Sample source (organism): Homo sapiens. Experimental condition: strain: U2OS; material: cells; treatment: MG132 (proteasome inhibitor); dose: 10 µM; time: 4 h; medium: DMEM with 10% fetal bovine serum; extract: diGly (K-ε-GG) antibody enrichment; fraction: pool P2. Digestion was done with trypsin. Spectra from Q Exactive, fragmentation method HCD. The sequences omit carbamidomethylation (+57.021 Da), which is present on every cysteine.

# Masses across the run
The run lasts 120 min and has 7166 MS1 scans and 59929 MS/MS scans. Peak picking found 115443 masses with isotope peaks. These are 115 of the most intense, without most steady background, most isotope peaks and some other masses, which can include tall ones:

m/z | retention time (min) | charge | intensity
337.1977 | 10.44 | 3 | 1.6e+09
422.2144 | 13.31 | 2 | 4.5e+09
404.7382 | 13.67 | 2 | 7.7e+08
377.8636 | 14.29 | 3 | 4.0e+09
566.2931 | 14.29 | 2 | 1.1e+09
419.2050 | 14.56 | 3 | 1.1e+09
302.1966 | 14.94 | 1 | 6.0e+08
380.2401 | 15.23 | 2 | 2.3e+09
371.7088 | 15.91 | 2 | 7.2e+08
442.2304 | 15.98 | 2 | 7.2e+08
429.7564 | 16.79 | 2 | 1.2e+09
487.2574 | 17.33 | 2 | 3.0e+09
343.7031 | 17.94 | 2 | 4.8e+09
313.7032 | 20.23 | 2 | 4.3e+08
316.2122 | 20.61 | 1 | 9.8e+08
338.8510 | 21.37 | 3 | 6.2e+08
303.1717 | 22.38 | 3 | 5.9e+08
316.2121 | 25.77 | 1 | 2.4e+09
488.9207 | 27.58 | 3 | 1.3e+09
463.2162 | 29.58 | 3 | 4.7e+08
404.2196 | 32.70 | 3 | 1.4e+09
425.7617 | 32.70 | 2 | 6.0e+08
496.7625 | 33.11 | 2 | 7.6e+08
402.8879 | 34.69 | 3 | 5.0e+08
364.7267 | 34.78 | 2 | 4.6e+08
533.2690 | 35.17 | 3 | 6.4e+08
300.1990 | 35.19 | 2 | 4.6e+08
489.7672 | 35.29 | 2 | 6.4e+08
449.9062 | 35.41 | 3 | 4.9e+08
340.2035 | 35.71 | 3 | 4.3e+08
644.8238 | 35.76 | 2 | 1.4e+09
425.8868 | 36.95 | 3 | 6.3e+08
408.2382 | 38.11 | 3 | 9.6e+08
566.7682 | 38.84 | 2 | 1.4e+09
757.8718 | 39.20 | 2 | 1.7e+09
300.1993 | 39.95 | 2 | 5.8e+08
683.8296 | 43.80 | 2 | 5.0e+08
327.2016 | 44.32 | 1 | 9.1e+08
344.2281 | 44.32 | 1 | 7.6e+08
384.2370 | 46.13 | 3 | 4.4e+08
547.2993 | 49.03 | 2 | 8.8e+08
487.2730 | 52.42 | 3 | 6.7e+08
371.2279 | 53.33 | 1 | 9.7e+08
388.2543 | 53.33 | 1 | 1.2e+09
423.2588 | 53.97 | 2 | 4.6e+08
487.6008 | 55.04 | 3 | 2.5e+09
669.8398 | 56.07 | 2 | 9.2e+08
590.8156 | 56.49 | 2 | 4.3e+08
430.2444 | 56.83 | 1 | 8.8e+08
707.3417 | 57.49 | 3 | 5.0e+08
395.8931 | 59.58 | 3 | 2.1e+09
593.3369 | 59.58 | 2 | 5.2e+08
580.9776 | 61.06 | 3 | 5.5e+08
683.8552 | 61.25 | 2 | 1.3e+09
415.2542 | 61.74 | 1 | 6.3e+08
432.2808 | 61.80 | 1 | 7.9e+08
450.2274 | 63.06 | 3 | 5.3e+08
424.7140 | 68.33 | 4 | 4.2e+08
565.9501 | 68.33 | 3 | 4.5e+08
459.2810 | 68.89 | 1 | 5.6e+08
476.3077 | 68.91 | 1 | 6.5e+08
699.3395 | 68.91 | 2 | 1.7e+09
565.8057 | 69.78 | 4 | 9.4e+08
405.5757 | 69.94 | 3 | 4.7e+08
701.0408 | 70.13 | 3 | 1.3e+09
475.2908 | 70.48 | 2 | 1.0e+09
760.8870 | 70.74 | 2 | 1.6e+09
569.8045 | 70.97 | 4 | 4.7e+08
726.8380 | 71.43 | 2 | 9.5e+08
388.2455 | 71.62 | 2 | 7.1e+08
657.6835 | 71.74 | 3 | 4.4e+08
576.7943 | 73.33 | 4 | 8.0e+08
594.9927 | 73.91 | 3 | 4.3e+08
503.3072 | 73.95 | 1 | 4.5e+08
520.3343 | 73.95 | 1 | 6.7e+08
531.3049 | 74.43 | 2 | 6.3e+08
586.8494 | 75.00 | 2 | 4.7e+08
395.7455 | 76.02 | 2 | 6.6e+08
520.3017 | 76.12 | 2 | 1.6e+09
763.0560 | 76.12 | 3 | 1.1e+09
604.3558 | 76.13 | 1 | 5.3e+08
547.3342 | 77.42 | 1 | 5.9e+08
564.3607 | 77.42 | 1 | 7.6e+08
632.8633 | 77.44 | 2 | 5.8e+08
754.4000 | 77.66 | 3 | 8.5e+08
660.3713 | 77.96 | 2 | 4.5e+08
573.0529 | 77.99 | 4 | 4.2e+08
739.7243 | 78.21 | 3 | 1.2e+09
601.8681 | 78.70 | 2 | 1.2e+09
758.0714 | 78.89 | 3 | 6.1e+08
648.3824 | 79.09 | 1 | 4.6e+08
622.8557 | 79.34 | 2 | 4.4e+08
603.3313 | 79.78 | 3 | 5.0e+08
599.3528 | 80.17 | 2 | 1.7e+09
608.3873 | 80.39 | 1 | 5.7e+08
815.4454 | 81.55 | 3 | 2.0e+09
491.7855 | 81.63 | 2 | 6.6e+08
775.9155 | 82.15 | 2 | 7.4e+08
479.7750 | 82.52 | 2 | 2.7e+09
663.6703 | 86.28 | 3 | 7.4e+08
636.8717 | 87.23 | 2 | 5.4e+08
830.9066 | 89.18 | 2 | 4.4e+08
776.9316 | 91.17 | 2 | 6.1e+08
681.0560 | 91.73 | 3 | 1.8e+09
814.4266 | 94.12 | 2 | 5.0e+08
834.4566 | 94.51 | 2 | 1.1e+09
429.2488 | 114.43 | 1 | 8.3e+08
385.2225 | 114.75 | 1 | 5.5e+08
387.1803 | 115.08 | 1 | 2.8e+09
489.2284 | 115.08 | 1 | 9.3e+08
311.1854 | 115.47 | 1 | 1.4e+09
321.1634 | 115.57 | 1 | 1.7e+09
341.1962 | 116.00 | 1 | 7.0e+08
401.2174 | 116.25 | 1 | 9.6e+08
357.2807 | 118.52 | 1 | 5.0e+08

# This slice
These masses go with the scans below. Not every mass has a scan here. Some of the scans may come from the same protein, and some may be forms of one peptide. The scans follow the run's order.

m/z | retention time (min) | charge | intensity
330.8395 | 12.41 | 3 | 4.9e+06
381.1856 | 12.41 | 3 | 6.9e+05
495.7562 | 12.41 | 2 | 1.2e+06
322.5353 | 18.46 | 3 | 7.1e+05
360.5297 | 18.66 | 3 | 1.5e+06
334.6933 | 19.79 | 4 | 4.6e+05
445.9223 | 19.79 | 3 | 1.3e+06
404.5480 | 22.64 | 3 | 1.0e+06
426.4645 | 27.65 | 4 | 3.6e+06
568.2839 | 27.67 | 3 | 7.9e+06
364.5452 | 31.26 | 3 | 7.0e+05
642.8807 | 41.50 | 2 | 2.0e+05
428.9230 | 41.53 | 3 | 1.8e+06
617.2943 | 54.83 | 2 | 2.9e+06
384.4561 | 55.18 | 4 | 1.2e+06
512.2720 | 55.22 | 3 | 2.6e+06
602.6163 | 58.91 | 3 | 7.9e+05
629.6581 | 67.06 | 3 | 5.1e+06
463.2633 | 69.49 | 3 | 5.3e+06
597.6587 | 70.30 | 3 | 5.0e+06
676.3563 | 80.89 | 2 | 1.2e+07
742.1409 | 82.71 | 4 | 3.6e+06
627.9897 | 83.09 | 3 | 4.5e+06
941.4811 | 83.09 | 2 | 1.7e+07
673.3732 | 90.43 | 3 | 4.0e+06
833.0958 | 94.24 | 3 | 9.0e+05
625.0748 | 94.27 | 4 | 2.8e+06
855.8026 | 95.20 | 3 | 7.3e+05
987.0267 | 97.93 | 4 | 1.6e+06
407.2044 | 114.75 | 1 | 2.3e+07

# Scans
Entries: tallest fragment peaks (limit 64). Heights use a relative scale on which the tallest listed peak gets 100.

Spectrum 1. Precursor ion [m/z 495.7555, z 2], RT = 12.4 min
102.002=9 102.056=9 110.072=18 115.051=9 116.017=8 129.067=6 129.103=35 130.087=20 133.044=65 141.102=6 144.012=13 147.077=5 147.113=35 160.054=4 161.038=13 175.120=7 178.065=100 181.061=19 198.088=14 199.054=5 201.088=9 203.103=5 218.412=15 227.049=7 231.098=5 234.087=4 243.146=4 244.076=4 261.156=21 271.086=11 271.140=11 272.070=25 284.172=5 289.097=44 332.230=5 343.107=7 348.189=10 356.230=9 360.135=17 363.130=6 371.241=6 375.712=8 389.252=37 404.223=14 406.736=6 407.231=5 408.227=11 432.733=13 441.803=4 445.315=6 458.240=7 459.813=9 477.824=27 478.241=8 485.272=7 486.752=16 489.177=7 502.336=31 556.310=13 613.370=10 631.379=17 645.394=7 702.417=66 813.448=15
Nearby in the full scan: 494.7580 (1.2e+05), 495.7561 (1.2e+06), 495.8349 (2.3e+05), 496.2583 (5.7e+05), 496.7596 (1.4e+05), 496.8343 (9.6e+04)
Proposed peptide: CQAELK(+114.04)K 99%
Peak identities:
- y5, 702.417
- a1, 133.044
- b2, 289.097
- y2, 389.252
- y1-H2O, 129.103
- y1, 147.113
- y3, 502.336
- b2-NH3, 272.070
- y1-NH3, 130.087
- b3, 360.135
- y4, 631.379
- precursor-H2O^2, 486.752
- y6-NH3, 813.448
- int(AELK(+114.04)), 556.310
- b2-H2O, 271.086
- y4-H2O, 613.370
- int(LK(+114.04)), 356.230
- imm. E, 102.056
- int(AE), 201.088
- b3-NH3, 343.107
- b4, 489.177
- int(ELK(+114.04)), 485.272
- y6-H2O^2, 406.736
- y2-H2O, 371.241
- y6-NH3^2, 407.231

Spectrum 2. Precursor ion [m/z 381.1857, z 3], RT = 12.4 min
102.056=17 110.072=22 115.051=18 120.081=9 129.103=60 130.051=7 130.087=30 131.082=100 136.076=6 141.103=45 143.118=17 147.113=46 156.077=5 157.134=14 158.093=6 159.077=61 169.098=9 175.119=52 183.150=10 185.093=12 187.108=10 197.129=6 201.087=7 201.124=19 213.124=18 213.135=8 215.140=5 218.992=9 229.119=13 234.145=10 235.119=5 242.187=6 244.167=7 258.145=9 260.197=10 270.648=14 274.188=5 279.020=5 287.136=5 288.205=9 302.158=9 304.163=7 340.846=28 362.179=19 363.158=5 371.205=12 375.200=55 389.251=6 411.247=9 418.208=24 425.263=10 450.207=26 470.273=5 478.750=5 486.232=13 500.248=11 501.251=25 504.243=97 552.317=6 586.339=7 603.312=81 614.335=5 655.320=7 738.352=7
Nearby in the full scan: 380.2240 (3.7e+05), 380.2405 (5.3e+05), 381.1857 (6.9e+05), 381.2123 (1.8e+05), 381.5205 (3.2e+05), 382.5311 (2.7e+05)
Proposed peptide: K(+114.04)PM(+15.99)DDHLR 90%
Peak identities:
- y1, 175.119
- y7^2, 450.207
- y7-CH4SO^2, 418.208
- imm. H, 110.072
- y4^2, 270.648
- y3, 425.263
- y2, 288.205
- y3^2, 213.135
- y6-CH4SO, 738.352
- y5, 655.320
- y1-NH3, 158.093

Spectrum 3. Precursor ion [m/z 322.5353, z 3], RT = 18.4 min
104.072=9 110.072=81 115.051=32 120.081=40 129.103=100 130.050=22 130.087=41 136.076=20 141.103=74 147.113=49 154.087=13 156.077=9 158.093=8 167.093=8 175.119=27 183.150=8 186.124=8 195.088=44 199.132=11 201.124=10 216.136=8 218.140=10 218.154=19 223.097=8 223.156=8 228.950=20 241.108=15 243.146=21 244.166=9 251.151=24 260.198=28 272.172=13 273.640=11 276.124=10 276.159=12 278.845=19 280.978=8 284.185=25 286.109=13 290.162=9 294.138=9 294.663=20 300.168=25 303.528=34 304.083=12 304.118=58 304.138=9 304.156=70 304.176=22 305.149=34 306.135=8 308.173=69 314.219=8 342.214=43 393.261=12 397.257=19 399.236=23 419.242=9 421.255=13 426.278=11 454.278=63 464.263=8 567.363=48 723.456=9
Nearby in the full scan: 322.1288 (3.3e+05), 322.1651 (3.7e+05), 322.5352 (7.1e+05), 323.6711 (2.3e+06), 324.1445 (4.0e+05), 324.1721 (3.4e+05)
Proposed peptide: K(+114.04)GVLGHLK 99%
Peak identities:
- y1-H2O, 129.103
- imm. H, 110.072
- int(LGH), 308.173
- y4, 454.278
- y1, 147.113
- y5, 567.363
- y1-NH3, 130.087
- y2, 260.198
- b2, 300.168
- y5^2, 284.185
- b3, 399.236
- y3, 397.257
- int(LGHL), 421.255
- a2, 272.172
- y3^2, 199.132
- y7, 723.456

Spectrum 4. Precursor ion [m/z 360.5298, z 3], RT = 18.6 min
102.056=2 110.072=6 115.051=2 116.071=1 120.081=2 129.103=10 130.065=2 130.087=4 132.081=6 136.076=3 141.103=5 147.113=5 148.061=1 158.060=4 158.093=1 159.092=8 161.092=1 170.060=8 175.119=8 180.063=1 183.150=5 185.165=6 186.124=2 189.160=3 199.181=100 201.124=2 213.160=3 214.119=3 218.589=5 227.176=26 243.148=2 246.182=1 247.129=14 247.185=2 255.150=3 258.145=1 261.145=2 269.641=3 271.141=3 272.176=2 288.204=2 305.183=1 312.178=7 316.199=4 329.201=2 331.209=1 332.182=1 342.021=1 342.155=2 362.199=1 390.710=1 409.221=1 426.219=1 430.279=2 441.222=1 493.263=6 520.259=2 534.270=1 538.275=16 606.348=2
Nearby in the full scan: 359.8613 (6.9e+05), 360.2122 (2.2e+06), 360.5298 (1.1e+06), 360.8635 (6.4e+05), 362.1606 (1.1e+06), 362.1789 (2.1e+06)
Proposed peptide: WLK(+114.04)PEHR 99%
Peak identities:
- y4, 538.275
- y1, 175.119
- imm. W, 159.092
- y2, 312.178
- imm. H, 110.072
- y4^2, 269.641
- a2, 272.176
- imm. E, 102.056
- y4-H2O, 520.259
- y3, 441.222
- y5^2, 390.710
- y1-NH3, 158.093

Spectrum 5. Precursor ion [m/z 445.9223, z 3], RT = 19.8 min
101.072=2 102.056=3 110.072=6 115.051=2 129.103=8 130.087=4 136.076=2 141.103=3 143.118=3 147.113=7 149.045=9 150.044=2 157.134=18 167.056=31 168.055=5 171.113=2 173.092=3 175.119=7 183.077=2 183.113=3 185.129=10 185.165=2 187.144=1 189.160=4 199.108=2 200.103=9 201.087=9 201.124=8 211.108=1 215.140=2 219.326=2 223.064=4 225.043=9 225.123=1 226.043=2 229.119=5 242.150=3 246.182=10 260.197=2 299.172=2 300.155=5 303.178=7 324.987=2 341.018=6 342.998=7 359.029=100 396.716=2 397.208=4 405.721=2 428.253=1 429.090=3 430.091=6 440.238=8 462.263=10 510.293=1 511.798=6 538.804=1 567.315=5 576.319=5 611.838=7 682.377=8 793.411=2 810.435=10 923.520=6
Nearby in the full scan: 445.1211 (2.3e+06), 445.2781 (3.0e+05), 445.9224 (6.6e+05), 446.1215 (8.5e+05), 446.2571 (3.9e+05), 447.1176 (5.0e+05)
Proposed peptide: LAEVIQK(+114.04)HQR 99%
Peak identities:
- a2, 157.134
- y6^2, 462.263
- b2, 185.129
- y5, 810.435
- y4, 682.377
- y3, 440.238
- y1, 175.119
- y2, 303.178
- y9^2, 611.838
- y6, 923.520
- y7^2, 511.798
- imm. H, 110.072
- int(AEV), 300.155
- y8-H2O^2, 567.315
- y8^2, 576.319
- y5-NH3^2, 397.208
- imm. E, 102.056
- y5^2, 405.721
- y5-NH3, 793.411
- imm. Q, 101.072

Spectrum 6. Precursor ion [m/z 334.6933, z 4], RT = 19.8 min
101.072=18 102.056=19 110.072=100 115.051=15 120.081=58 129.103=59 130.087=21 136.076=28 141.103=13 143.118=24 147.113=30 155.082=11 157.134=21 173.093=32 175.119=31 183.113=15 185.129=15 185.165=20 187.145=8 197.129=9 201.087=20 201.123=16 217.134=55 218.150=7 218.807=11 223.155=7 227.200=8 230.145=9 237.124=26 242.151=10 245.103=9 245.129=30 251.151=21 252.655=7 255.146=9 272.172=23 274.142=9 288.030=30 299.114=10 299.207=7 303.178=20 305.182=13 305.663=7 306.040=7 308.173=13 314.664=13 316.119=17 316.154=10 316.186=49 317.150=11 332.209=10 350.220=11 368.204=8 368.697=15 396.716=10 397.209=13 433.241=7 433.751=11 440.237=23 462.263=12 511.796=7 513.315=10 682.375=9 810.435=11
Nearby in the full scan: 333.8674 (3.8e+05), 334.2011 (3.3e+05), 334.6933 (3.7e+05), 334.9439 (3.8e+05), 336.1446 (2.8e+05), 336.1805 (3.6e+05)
Same neutral mass as scan 5, in a different charge state and at about the same time. Shared peaks include scan 5's b2, y1, y2, y3, y4, y5, y6^2 and y7^2.
Proposed peptide: LAEVIQK(+114.04)HQR 99%
Peak identities:
- imm. H, 110.072
- y1, 175.119
- y3, 440.237
- a2, 157.134
- y2, 303.178
- imm. E, 102.056
- imm. Q, 101.072
- b2, 185.129
- y5-NH3^2, 397.209
- y6^2, 462.263
- y5, 810.435
- y4, 682.375
- y7^2, 511.796

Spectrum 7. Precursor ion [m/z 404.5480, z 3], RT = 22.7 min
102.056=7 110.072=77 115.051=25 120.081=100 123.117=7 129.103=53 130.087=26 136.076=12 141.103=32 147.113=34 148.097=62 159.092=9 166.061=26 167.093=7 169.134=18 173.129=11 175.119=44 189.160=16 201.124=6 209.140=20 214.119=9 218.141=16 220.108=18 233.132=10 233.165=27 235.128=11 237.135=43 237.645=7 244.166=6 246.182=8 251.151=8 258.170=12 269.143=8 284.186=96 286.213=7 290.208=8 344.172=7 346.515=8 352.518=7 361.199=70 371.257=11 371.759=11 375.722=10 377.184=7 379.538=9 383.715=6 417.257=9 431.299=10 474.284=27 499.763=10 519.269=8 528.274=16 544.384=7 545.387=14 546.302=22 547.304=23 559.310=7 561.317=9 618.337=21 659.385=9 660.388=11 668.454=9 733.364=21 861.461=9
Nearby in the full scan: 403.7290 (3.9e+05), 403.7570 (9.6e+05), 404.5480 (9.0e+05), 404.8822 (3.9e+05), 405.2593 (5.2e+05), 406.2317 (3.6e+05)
Proposed peptide: VHK(+114.04)DGSLWR 99%
Peak identities:
- imm. H, 110.072
- y2, 361.199
- y1, 175.119
- b2, 237.135
- y3, 474.284
- y6, 733.364
- y5, 618.337
- a2, 209.140
- y4, 561.317
- imm. W, 159.092
- y2-NH3, 344.172
- y3^2, 237.645

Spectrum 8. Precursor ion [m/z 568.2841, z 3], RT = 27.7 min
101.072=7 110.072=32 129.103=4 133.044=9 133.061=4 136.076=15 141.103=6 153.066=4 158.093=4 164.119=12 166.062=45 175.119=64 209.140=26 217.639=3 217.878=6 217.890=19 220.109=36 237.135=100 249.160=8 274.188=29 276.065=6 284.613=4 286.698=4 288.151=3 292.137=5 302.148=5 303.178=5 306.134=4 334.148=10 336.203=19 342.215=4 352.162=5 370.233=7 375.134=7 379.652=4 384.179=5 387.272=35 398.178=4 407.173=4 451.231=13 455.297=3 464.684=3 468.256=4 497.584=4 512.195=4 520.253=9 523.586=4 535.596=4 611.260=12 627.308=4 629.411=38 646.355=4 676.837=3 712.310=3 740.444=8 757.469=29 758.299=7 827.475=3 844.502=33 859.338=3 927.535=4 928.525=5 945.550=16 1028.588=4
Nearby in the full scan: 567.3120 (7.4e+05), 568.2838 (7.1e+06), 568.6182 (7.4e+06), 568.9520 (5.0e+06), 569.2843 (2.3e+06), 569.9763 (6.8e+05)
Proposed peptide: VHVDCM(+15.99)TSQK(+114.04)LVR 99%
Peak identities:
- b2, 237.135
- y1, 175.119
- y4, 629.411
- y3, 387.272
- y6, 844.502
- imm. H, 110.072
- y5, 757.469
- y2, 274.188
- a2, 209.140
- b3, 336.203
- y7, 945.550
- b4, 451.231
- b5, 611.260
- imm. C(cam), 133.044
- y5-NH3, 740.444
- int(VDC), 375.134
- imm. Q, 101.072
- b6, 758.299
- int(DC), 276.065
- int(HVD), 352.162
- y7-NH3, 928.525
- b5^2, 306.134
- y1-NH3, 158.093
- y8-CH4SO, 1028.588
- b6^2, 379.652
- int(HVDC), 512.195
- y7-H2O, 927.535
- y6-NH3, 827.475
- b8-H2O^2, 464.684
- b7, 859.338
- int(K(+114.04)LV), 455.297

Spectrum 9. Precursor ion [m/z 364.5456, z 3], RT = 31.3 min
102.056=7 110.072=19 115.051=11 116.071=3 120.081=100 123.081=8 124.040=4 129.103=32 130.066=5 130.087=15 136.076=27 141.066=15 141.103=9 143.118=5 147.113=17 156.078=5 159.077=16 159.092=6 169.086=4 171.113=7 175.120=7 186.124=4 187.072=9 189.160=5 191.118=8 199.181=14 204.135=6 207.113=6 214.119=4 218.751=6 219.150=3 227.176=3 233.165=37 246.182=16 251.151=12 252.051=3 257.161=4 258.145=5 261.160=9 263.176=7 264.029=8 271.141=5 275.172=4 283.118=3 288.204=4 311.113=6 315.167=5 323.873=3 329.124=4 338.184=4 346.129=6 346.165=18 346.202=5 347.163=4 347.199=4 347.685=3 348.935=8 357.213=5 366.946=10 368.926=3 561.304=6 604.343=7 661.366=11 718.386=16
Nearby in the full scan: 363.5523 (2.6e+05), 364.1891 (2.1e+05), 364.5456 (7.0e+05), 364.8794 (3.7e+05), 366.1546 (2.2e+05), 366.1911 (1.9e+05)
Proposed peptide: FLLGGSK(+114.04)QK 99%
Peak identities:
- imm. F, 120.081
- a2, 233.165
- y1-H2O, 129.103
- y1, 147.113
- y6, 718.386
- y1-NH3, 130.087
- y5, 661.366
- b2, 261.160
- y4, 604.343
- y2-NH3, 258.145
- int(LGGS), 315.167
- y2, 275.172
- y2-H2O, 257.161

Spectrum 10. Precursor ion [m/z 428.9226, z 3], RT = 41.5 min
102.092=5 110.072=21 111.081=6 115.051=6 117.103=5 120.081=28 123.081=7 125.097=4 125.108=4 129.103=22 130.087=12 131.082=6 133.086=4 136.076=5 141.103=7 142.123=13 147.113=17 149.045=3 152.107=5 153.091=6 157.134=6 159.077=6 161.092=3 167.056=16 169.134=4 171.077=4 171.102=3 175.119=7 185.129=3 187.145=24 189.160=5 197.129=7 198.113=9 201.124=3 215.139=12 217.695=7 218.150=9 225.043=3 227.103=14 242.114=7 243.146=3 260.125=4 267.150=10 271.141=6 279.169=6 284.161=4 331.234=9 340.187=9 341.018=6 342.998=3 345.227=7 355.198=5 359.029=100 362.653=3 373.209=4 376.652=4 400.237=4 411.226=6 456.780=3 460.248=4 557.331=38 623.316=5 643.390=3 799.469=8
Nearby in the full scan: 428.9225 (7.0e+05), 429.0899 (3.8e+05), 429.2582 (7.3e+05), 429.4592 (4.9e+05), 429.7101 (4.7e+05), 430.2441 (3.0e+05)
Proposed peptide: LTSAIK(+114.04)PEIAK 99%
Peak identities:
- y5, 557.331
- a2, 187.145
- y1-H2O, 129.103
- y1, 147.113
- y1-NH3, 130.087
- b2, 215.139
- y2, 218.150
- y3, 331.234
- int(PEI), 340.187
- y6, 799.469
- int(TSA-H2O), 242.114
- b2-H2O, 197.129
- y5^2, 279.169
- int(PEIA), 411.226
- b4-H2O, 355.198
- b4, 373.209
- int(TSA), 260.125
- b3-H2O, 284.161
- y6^2, 400.237
- y7^2, 456.780
- y2-NH3, 201.124

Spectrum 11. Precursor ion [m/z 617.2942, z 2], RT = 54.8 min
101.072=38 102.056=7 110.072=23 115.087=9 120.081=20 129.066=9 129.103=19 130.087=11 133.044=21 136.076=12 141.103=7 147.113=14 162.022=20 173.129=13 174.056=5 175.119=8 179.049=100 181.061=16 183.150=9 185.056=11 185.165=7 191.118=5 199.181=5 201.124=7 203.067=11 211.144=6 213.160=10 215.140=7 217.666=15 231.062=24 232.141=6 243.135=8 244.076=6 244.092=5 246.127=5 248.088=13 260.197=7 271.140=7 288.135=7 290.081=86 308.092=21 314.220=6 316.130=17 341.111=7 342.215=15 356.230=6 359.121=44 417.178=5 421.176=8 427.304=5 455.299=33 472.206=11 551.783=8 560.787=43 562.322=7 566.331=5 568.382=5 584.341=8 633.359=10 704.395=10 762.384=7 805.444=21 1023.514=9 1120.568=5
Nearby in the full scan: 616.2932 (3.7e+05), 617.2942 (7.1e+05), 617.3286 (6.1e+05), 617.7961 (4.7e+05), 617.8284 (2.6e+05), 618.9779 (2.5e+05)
Proposed peptide: DDQLK(+114.04)VIEC 99%
Peak identities:
- y1, 179.049
- y2-H2O, 290.081
- b3, 359.121
- imm. Q, 101.072
- int(LK(+114.04)V), 455.299
- b2, 231.062
- y2, 308.092
- imm. C(cam), 133.044
- b4, 472.206
- a2, 203.067
- y3, 421.176
- int(K(+114.04)VIE), 584.341
- b3-H2O, 341.111
- y5, 762.384
- imm. E, 102.056
- int(LK(+114.04)VI), 568.382

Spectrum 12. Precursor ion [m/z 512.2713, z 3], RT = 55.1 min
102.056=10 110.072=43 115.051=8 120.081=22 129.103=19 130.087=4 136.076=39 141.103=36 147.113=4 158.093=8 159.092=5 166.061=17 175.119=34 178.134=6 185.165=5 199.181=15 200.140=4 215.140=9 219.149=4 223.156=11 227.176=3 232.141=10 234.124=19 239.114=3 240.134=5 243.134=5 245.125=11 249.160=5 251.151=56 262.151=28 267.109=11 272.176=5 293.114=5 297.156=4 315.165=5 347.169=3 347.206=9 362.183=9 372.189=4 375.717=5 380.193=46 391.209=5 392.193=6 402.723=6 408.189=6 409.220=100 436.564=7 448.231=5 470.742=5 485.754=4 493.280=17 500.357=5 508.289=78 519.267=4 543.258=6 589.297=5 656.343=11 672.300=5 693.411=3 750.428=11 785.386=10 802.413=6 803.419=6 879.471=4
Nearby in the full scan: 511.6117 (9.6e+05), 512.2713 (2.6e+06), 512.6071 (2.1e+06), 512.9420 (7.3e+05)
Proposed peptide: LHELYEK(+114.04)VFSR 99%
Peak identities:
- y3, 409.220
- y4, 508.289
- b2, 251.151
- b3, 380.193
- imm. H, 110.072
- imm. Y, 136.076
- y1, 175.119
- y2, 262.151
- imm. F, 120.081
- b4, 493.280
- int(HE), 267.109
- a2, 223.156
- y5, 750.428
- b5, 656.343
- y2-NH3, 245.125
- imm. E, 102.056
- b6, 785.386
- int(EL-CO), 215.140
- b3-H2O, 362.183
- y1-NH3, 158.093
- y3-NH3, 392.193
- int(HELY), 543.258
- y3-H2O, 391.209
- y5^2, 375.717
- int(YE), 293.114
- int(EL), 243.134
- y6, 879.471
- int(EK(+114.04)), 372.189
- int(HE-CO), 239.114

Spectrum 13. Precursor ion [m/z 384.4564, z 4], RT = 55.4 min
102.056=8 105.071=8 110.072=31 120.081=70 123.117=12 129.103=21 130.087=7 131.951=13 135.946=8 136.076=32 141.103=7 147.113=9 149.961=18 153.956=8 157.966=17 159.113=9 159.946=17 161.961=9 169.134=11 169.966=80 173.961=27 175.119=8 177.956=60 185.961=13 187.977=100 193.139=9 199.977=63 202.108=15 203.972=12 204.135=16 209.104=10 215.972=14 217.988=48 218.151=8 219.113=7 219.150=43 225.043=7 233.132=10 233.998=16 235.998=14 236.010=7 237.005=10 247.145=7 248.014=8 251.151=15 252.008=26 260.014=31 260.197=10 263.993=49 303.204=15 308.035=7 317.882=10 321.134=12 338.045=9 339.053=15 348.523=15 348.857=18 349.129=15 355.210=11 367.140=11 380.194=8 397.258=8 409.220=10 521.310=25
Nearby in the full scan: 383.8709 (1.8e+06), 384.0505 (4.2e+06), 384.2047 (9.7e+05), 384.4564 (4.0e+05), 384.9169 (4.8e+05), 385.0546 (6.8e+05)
Same neutral mass as scan 12, at another charge and at about the same time. Recurring here: that scan's b2, b3, y1 and y3.
Proposed peptide: LHELYEK(+114.04)VFSR 50%; or another sequence or form 50%
Peak identities:
- imm. F, 120.081
- imm. Y, 136.076
- imm. H, 110.072
- b2, 251.151
- y3, 409.220
- imm. E, 102.056
- y1, 175.119
- b3, 380.194
- b4^2, 247.145

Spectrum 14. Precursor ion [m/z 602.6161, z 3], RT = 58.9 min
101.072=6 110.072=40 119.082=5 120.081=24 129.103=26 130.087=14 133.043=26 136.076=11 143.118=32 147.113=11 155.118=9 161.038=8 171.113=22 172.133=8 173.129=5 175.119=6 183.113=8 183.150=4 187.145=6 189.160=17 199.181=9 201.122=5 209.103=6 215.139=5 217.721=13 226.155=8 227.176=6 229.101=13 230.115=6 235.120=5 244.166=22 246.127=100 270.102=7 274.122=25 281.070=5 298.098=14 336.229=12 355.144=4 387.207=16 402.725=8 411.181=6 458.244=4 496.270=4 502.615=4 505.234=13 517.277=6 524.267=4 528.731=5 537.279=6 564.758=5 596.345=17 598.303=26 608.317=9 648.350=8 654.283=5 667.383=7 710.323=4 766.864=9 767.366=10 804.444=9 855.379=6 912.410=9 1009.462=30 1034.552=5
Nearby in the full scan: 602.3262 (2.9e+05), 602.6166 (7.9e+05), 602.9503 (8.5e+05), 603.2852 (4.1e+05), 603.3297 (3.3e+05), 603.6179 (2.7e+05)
Proposed peptide: CLLLCHPGPCPPCPK 99%
Peak identities:
- a2, 246.127
- imm. H, 110.072
- y9, 1009.462
- y1-H2O, 129.103
- y5, 598.303
- a1, 133.043
- b2, 274.122
- y2, 244.166
- b3, 387.207
- int(CH), 298.098
- y1-NH3, 130.087
- y9^2, 505.234
- y1, 147.113
- y13^2 iso1, 767.366
- y13^2, 766.864
- int(LL-CO), 199.181
- y8, 912.410
- y2-H2O, 226.155
- int(CH-CO), 270.102
- int(LL), 227.176
- y7, 855.379
- int(LCH), 411.181
- int(HP), 235.120
- int(LLCH), 524.267
- y12^2, 710.323
- int(PCP), 355.144

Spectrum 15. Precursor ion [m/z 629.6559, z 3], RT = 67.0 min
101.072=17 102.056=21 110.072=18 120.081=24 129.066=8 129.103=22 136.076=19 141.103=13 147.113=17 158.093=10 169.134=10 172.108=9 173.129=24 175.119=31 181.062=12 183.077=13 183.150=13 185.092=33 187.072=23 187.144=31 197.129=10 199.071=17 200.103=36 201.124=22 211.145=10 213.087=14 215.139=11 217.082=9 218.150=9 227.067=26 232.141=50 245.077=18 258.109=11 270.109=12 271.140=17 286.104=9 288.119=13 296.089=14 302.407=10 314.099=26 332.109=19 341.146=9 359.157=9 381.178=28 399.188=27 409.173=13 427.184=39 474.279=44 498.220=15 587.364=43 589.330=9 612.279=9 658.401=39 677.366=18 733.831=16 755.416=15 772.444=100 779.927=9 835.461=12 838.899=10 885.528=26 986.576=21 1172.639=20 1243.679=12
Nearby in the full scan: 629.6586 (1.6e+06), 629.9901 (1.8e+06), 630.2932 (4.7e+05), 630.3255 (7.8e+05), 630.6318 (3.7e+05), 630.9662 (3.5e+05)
Proposed peptide: EDSLAQAGETINALK(+114.04)GR 99%
Peak identities:
- y6, 772.444
- y2, 232.141
- y3, 474.279
- y4, 587.364
- y5, 658.401
- b4-H2O, 427.184
- int(AQ), 200.103
- y1, 175.119
- int(TI-CO), 187.144
- y7, 885.528
- b3-H2O, 314.099
- b2-H2O, 227.067
- int(SL-CO), 173.129
- int(GE), 187.072
- int(SL), 201.124
- y8, 986.576
- a1, 102.056
- y10, 1172.639
- b3, 332.109
- b2, 245.077
- y12-H2O^2, 677.366
- imm. Q, 101.072
- int(AQA), 271.140
- y6-NH3, 755.416
- b5-H2O, 498.220
- int(GET), 288.119
- int(GET-H2O), 270.109
- y11, 1243.679
- int(AGE), 258.109
- int(TI), 215.139
- int(TI-H2O), 197.129
- y1-NH3, 158.093
- a2, 217.082
- int(AGET), 359.157
- int(AQ-CO), 172.108
- int(AG), 129.066

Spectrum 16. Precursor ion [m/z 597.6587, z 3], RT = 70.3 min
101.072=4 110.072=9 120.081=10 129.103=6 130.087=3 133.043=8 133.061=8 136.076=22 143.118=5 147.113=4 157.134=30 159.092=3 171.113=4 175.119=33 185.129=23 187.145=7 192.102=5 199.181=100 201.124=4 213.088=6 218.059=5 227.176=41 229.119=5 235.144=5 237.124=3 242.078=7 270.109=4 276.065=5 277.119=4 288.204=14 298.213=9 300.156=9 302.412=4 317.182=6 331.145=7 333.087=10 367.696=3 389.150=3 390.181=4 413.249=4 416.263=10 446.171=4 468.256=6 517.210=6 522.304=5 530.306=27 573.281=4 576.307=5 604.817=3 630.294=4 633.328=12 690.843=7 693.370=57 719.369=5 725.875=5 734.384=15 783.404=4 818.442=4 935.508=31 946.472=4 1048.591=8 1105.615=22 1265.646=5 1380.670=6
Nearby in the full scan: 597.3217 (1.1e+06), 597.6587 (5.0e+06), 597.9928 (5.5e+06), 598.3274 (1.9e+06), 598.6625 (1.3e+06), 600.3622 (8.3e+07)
Proposed peptide: ILALDCGLK(+114.04)YNQIR 99%
Peak identities:
- a2, 199.181
- y5, 693.370
- b2, 227.176
- y1, 175.119
- y6, 935.508
- int(LA-CO), 157.134
- y4, 530.306
- int(LA), 185.129
- y8, 1105.615
- imm. Y, 136.076
- y2, 288.204
- y9^2, 633.328
- int(DCG), 333.087
- y3, 416.263
- b3, 298.213
- int(ALD), 300.156
- imm. C(cam), 133.043
- y7, 1048.591
- y10^2, 690.843
- int(CGL), 331.145
- y10, 1380.670
- y6^2, 468.256
- int(GL-CO), 143.118
- int(CG), 218.059
- int(DC), 276.065
- int(LD), 229.119
- y9, 1265.646
- int(GLK(+114.04)), 413.249
- int(LD-CO), 201.124
- imm. Q, 101.072
- int(LDCG), 446.171
- int(GL), 171.113
- int(CGLK(+114.04)), 573.281
- int(LDC), 389.150

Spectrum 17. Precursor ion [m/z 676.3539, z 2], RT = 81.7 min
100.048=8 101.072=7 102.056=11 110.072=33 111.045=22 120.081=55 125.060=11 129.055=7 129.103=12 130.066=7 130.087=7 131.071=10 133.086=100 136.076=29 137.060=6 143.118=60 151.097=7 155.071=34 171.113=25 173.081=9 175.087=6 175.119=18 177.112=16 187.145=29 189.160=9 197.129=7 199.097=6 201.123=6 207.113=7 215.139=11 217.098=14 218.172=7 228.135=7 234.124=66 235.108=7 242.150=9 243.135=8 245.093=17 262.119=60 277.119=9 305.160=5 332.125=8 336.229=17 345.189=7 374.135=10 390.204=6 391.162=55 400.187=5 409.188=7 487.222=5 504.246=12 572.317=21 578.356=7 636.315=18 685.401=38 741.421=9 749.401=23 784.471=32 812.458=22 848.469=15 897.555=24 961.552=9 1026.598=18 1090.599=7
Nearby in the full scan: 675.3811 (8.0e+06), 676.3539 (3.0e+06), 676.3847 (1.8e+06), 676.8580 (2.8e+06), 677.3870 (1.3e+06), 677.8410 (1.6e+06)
Proposed peptide: NFELVINLSM(+15.99)R 99%
Peak identities:
- a2, 234.124
- b2, 262.119
- b3, 391.162
- imm. F, 120.081
- y6-CH4SO, 685.401
- y7-CH4SO, 784.471
- y8-CH4SO, 897.555
- y6, 749.401
- y5-CH4SO, 572.317
- y9-CH4SO, 1026.598
- y5, 636.315
- y1, 175.119
- b2-NH3, 245.093
- y7, 848.469
- b4, 504.246
- imm. E, 102.056
- b3-NH3, 374.135
- y8, 961.552
- y9, 1090.599
- y3, 409.188
- y3-CH4SO, 345.189
- int(FEL), 390.204
- b4-NH3, 487.222

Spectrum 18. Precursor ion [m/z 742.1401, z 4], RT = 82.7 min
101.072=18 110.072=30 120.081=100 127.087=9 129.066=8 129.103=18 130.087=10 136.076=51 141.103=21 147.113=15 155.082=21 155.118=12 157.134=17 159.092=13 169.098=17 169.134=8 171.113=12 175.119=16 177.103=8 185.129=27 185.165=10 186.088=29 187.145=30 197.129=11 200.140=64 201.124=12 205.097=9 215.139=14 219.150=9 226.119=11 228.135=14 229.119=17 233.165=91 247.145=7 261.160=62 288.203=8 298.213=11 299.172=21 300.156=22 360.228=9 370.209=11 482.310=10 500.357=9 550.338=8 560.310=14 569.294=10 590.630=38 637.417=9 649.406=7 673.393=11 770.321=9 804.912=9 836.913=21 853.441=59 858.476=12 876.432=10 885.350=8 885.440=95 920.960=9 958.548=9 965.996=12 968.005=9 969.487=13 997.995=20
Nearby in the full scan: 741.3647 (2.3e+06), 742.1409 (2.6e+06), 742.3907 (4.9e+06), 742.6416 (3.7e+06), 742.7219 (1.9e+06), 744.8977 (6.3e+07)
Proposed peptide: LFVEALGQIGPAPPLK(+114.04)VHVDCM(+15.99)TSQK 99%
Peak identities:
- imm. F, 120.081
- y14^2, 885.440
- a2, 233.165
- b2, 261.160
- y14-CH4SO^2, 853.441
- y14^3, 590.630
- imm. H, 110.072
- int(GQ), 186.088
- int(AL), 185.129
- int(VEA), 300.156
- int(GP), 155.082
- y13^2, 836.913
- int(PA-CO), 141.103
- int(LGQ), 299.172
- y17^2, 997.995
- imm. Q, 101.072
- y1-H2O, 129.103
- int(AL-CO), 157.134
- int(PA), 169.098
- int(VE), 229.119
- y1, 147.113
- b5, 560.310
- y16^2, 969.487
- y17-CH4SO^2, 965.996
- int(LG), 171.113
- int(VE-CO), 201.124
- b8, 858.476
- b6, 673.393
- int(GPA), 226.119
- int(ALGQ), 370.209
- y14-H2O^2, 876.432
- y1-NH3, 130.087
- b3, 360.228
- y6, 770.321
- int(GP-CO), 127.087
- y13-CH4SO^2, 804.912
- int(FV-CO), 219.150
- y15^2, 920.960
- int(PPLK(+114.04)), 550.338
- y7, 885.350
- int(FV), 247.145
- int(PPLK(+114.04)V), 649.406

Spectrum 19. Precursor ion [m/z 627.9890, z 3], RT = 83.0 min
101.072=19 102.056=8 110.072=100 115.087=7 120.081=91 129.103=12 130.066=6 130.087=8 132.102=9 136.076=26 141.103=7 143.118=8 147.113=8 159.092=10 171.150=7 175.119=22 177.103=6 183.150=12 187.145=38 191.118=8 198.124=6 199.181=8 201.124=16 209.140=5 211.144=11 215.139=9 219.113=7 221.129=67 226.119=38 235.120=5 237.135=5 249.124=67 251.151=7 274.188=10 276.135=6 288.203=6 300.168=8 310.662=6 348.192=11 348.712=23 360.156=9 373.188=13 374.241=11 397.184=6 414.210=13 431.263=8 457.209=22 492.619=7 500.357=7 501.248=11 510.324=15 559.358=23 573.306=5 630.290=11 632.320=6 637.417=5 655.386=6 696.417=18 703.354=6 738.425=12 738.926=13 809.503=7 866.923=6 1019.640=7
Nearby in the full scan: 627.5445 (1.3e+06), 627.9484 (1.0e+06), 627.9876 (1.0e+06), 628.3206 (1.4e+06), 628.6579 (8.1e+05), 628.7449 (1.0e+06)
Proposed peptide: TFVPQFQEAAFANGK(+114.04)L 90%
Peak identities:
- imm. F, 120.081
- a2, 221.129
- b2, 249.124
- imm. Q, 101.072
- int(NGK(+114.04)), 414.210
- int(PQF), 373.188
- int(PQFQ), 501.248
- b3, 348.192
- int(PQFQE), 630.290
- y2, 374.241
- y1, 132.102
- imm. E, 102.056
- y3, 431.263
- b6-NH3, 703.354
- b15-H2O^2, 866.923
- b5, 573.306

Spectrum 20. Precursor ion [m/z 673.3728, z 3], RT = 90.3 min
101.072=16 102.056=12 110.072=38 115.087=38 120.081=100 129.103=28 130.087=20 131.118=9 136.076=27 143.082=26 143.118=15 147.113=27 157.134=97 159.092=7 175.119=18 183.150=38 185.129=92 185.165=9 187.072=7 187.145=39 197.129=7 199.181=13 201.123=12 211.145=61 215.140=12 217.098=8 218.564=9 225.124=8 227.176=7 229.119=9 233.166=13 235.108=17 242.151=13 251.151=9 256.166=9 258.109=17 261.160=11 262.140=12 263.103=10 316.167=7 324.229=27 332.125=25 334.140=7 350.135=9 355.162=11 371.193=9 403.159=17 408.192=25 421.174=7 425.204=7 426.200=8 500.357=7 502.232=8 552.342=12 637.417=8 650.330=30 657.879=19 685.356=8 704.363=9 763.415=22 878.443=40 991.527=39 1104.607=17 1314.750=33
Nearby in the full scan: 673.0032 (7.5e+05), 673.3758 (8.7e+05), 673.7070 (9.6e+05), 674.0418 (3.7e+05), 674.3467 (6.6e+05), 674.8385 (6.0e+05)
Proposed peptide: LAADFSVPLIIDIK(+114.04)CTK 99%
Peak identities:
- imm. F, 120.081
- a2, 157.134
- b2, 185.129
- int(PL), 211.145
- y6, 878.443
- y7, 991.527
- int(PL-CO), 183.150
- int(AA-CO), 115.087
- y10, 1314.750
- y4, 650.330
- y1-H2O, 129.103
- int(PLI), 324.229
- y1, 147.113
- int(AA), 143.082
- y3, 408.192
- int(DFS-H2O), 332.125
- y5, 763.415
- y1-NH3, 130.087
- y10^2, 657.879
- int(FS), 235.108
- int(AAD), 258.109
- y8, 1104.607
- int(LI-CO), 199.181
- int(PLIID), 552.342
- int(ID-CO), 201.123
- int(DF), 263.103
- b4, 371.193
- int(DFS), 350.135
- b3, 256.166
- int(ID), 229.119
- b7, 704.363
- int(FS-H2O), 217.098
- int(VP), 197.129
- int(LI), 227.176
- int(AD), 187.072
- int(ADF), 334.140
- int(ADFS), 421.174

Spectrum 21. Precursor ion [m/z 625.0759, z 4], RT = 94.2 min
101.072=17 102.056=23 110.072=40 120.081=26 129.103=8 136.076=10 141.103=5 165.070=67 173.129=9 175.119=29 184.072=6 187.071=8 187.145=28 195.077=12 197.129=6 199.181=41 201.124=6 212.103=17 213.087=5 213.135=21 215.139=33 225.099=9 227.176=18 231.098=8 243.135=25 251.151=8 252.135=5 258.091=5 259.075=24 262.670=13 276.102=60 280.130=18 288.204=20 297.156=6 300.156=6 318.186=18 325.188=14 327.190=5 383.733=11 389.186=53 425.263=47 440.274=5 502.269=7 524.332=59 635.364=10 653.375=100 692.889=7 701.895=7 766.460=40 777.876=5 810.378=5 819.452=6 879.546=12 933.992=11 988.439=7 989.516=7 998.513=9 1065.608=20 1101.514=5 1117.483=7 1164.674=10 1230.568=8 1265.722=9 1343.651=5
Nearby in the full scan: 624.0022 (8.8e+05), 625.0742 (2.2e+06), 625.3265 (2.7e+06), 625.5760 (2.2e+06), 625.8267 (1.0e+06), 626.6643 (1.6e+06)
Proposed peptide: M(+15.99)QLLETEFSHTVGELIEVHLR 99%
Peak identities:
- y5, 653.375
- b2, 276.102
- y4, 524.332
- b3, 389.186
- y3, 425.263
- int(LL-CO), 199.181
- imm. H, 110.072
- y6, 766.460
- int(LE-CO), 215.139
- y1, 175.119
- imm. F, 120.081
- int(LE), 243.135
- b2-NH3, 259.075
- imm. E, 102.056
- y3^2, 213.135
- y9, 1065.608
- y2, 288.204
- int(LL), 227.176
- y5-H2O^2, 318.186
- imm. Q, 101.072
- b2-CH4SO, 212.103
- b3-CH4SO, 325.188
- y4^2, 262.670
- y7, 879.546
- y16^2, 933.992
- y6^2, 383.733
- y5-H2O, 635.364
- y10, 1164.674
- y17^2, 998.513
- y11, 1265.722
- int(TV-CO), 173.129
- int(SH), 225.099
- int(GE), 187.071
- int(ET), 231.098
- int(HL), 251.151
- y17-H2O^2, 989.516
- y12-H2O^2, 692.889
- b4, 502.269
- y12^2, 701.895
- int(TV), 201.124
- int(GEL), 300.156
- y5^2, 327.190
- int(ET-H2O), 213.087
- y7^2, 440.274
- b2-H2O, 258.091

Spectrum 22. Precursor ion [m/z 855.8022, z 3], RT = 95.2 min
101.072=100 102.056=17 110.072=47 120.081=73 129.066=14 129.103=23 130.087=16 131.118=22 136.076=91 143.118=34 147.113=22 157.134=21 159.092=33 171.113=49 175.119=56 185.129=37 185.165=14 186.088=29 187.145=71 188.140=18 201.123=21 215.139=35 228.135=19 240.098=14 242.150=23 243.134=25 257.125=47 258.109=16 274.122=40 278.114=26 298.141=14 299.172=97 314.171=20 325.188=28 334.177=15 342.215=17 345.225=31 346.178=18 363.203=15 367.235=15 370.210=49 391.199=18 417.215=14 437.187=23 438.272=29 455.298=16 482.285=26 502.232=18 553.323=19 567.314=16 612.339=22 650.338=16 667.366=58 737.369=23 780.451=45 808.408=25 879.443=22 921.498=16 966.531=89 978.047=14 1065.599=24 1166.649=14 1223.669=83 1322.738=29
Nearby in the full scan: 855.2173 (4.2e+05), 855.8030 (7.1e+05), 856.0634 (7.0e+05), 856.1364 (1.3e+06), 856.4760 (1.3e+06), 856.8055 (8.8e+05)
Proposed peptide: LGQALELGYGLQVGTVWINAHGLR 99%
Peak identities:
- imm. Q, 101.072
- b3, 299.172
- imm. Y, 136.076
- y8, 966.531
- y11, 1223.669
- y6, 667.366
- y1, 175.119
- b2, 171.113
- b4, 370.210
- int(GQA), 257.125
- imm. H, 110.072
- y7, 780.451
- int(AL), 185.129
- int(LE-CO), 215.139
- a2, 143.118
- imm. W, 159.092
- y3, 345.225
- y12, 1322.738
- int(GQ), 186.088
- y4, 482.285
- int(GYG), 278.114
- int(LE), 243.134
- y9, 1065.599
- int(LQ), 242.150
- b6, 612.339
- int(TV), 201.123
- int(AL-CO), 157.134
- int(ALE), 314.171
- y5, 553.323
- int(QV), 228.135
- int(LGYG), 391.199
- a4, 342.215
- imm. E, 102.056
- y6-NH3, 650.338
- int(LGY), 334.177
- y10, 1166.649

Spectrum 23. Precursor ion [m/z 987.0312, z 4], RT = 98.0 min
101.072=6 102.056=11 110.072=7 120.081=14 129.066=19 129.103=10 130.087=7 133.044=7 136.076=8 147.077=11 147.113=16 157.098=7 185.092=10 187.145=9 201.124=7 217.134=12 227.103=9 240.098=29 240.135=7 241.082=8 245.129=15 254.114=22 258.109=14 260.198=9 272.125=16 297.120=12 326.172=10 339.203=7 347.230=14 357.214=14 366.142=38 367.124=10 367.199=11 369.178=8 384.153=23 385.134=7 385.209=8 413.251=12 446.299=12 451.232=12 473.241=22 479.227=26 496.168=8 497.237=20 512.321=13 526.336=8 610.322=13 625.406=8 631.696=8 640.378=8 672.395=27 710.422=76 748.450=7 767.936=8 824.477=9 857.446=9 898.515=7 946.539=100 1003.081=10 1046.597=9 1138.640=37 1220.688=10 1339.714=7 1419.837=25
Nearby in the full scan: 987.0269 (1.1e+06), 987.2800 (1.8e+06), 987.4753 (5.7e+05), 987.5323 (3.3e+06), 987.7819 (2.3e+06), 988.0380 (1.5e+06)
Proposed peptide: EQGSLLGK(+114.04)LVQN(+0.98)GTEPSSLPFLDPNARPLVPEVSIK 90%
Peak identities:
- y17^2, 946.539
- y13^2, 710.422
- y21^2, 1138.640
- b2-H2O, 240.098
- y6, 672.395
- y13, 1419.837
- b4-H2O, 384.153
- int(PFLD), 473.241
- int(PSS-H2O), 254.114
- b5-H2O, 497.237
- y1, 147.113
- int(PSS), 272.125
- int(PF), 245.129
- b2, 258.109
- imm. F, 120.081
- y3, 347.230
- int(GK(+114.04)LV), 512.321
- b6-H2O, 610.322
- int(PF-CO), 217.134
- b3-H2O, 297.120
- int(LGK(+114.04)), 413.251
- y4, 446.299
- a1, 102.056
- y1-H2O, 129.103
- int(LDP), 326.172
- int(PS), 185.092
- y18^2, 1003.081
- y15^2, 824.477
- int(EP), 227.103
- y2, 260.198
- y19^2, 1046.597
- int(LLGK(+114.04)), 526.336
- int(PSSL), 385.209
- y14^2, 767.936
- b2-NH3, 241.082
- y1-NH3, 130.087
- y25^2, 1339.714
- b4-NH3, 385.134
- int(PS-CO), 157.098
- int(SL), 201.124
- imm. Q, 101.072

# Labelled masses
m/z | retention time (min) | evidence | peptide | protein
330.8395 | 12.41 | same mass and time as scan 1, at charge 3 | CQAELK(+114.04)K | BAIAP2
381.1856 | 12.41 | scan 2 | K(+114.04)PM(+15.99)DDHLR | CEP20
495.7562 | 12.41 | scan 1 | CQAELK(+114.04)K | BAIAP2
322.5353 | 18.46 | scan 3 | K(+114.04)GVLGHLK | CEP20
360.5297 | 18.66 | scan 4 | WLK(+114.04)PEHR | ALDH16A1
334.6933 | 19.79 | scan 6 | LAEVIQK(+114.04)HQR | ALDH16A1
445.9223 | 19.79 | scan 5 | LAEVIQK(+114.04)HQR | ALDH16A1
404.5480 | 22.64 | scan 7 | VHK(+114.04)DGSLWR | PNPLA6
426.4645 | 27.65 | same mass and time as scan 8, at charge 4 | VHVDCM(+15.99)TSQK(+114.04)LVR | CAD
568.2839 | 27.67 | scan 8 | VHVDCM(+15.99)TSQK(+114.04)LVR | CAD
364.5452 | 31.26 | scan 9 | FLLGGSK(+114.04)QK | GARRE1
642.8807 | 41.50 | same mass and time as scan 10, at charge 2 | LTSAIK(+114.04)PEIAK | GARRE1
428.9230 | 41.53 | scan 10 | LTSAIK(+114.04)PEIAK | GARRE1
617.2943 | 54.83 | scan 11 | DDQLK(+114.04)VIEC | CAD
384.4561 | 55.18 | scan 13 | LHELYEK(+114.04)VFSR (uncertain) | PNPLA6, if the peptide is right
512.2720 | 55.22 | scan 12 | LHELYEK(+114.04)VFSR | PNPLA6
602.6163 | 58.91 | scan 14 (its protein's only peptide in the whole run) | CLLLCHPGPCPPCPK | NFXL1 (rests on one peptide)
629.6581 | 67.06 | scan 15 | EDSLAQAGETINALK(+114.04)GR | MAD1L1
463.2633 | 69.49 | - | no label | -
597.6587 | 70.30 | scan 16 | ILALDCGLK(+114.04)YNQIR | CAD
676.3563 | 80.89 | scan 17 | NFELVINLSM(+15.99)R | CAD
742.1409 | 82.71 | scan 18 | LFVEALGQIGPAPPLK(+114.04)VHVDCM(+15.99)TSQK | CAD
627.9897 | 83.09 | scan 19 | TFVPQFQEAAFANGK(+114.04)L | BABAM2
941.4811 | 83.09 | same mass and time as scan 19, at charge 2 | TFVPQFQEAAFANGK(+114.04)L | BABAM2
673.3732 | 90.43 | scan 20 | LAADFSVPLIIDIK(+114.04)CTK | CAD
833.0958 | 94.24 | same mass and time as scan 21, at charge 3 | M(+15.99)QLLETEFSHTVGELIEVHLR | MAD1L1
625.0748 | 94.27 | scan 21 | M(+15.99)QLLETEFSHTVGELIEVHLR | MAD1L1
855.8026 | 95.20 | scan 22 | LGQALELGYGLQVGTVWINAHGLR | ALDH16A1
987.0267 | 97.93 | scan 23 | EQGSLLGK(+114.04)LVQN(+0.98)GTEPSSLPFLDPNARPLVPEVSIK | CAD
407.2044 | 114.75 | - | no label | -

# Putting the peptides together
- Scans 2 and 3: 2 peptides of Centrosomal protein 20 (CEP20, Q96NB1). These scans cover residues 18-25 and 147-154 of its 174 residues.
- Scans 4, 5, 6 and 22: 3 peptides of Aldehyde dehydrogenase family 16 member A1 (ALDH16A1, Q8IZ83). These scans cover residues 48-54, 108-117 and 435-458 of its 802 residues.
- Scans 7 and 12: 2 peptides of Patatin-like phospholipase domain-containing protein 6 (PNPLA6, Q8IY17). These scans cover residues 949-959 and 1100-1108 of its 1375 residues. Scan 13 may belong here too.
- Scans 8, 11, 16, 17, 18, 20 and 23: 7 peptides of Multifunctional protein CAD (CAD, P27708). These scans cover residues 130-165, 178-191, 1207-1215, 1388-1398 and 1418-1463 of its 2225 residues.
- Scans 9 and 10: 2 peptides of Granule associated Rac and RHOG effector protein 1 (GARRE1, O15063). These scans cover residues 17-25 and 131-141 of its 1070 residues.
- Scans 15 and 21: 2 peptides of Mitotic spindle assembly checkpoint protein MAD1 (MAD1L1, Q9Y6D9). These scans cover residues 149-165 and 675-695 of its 718 residues.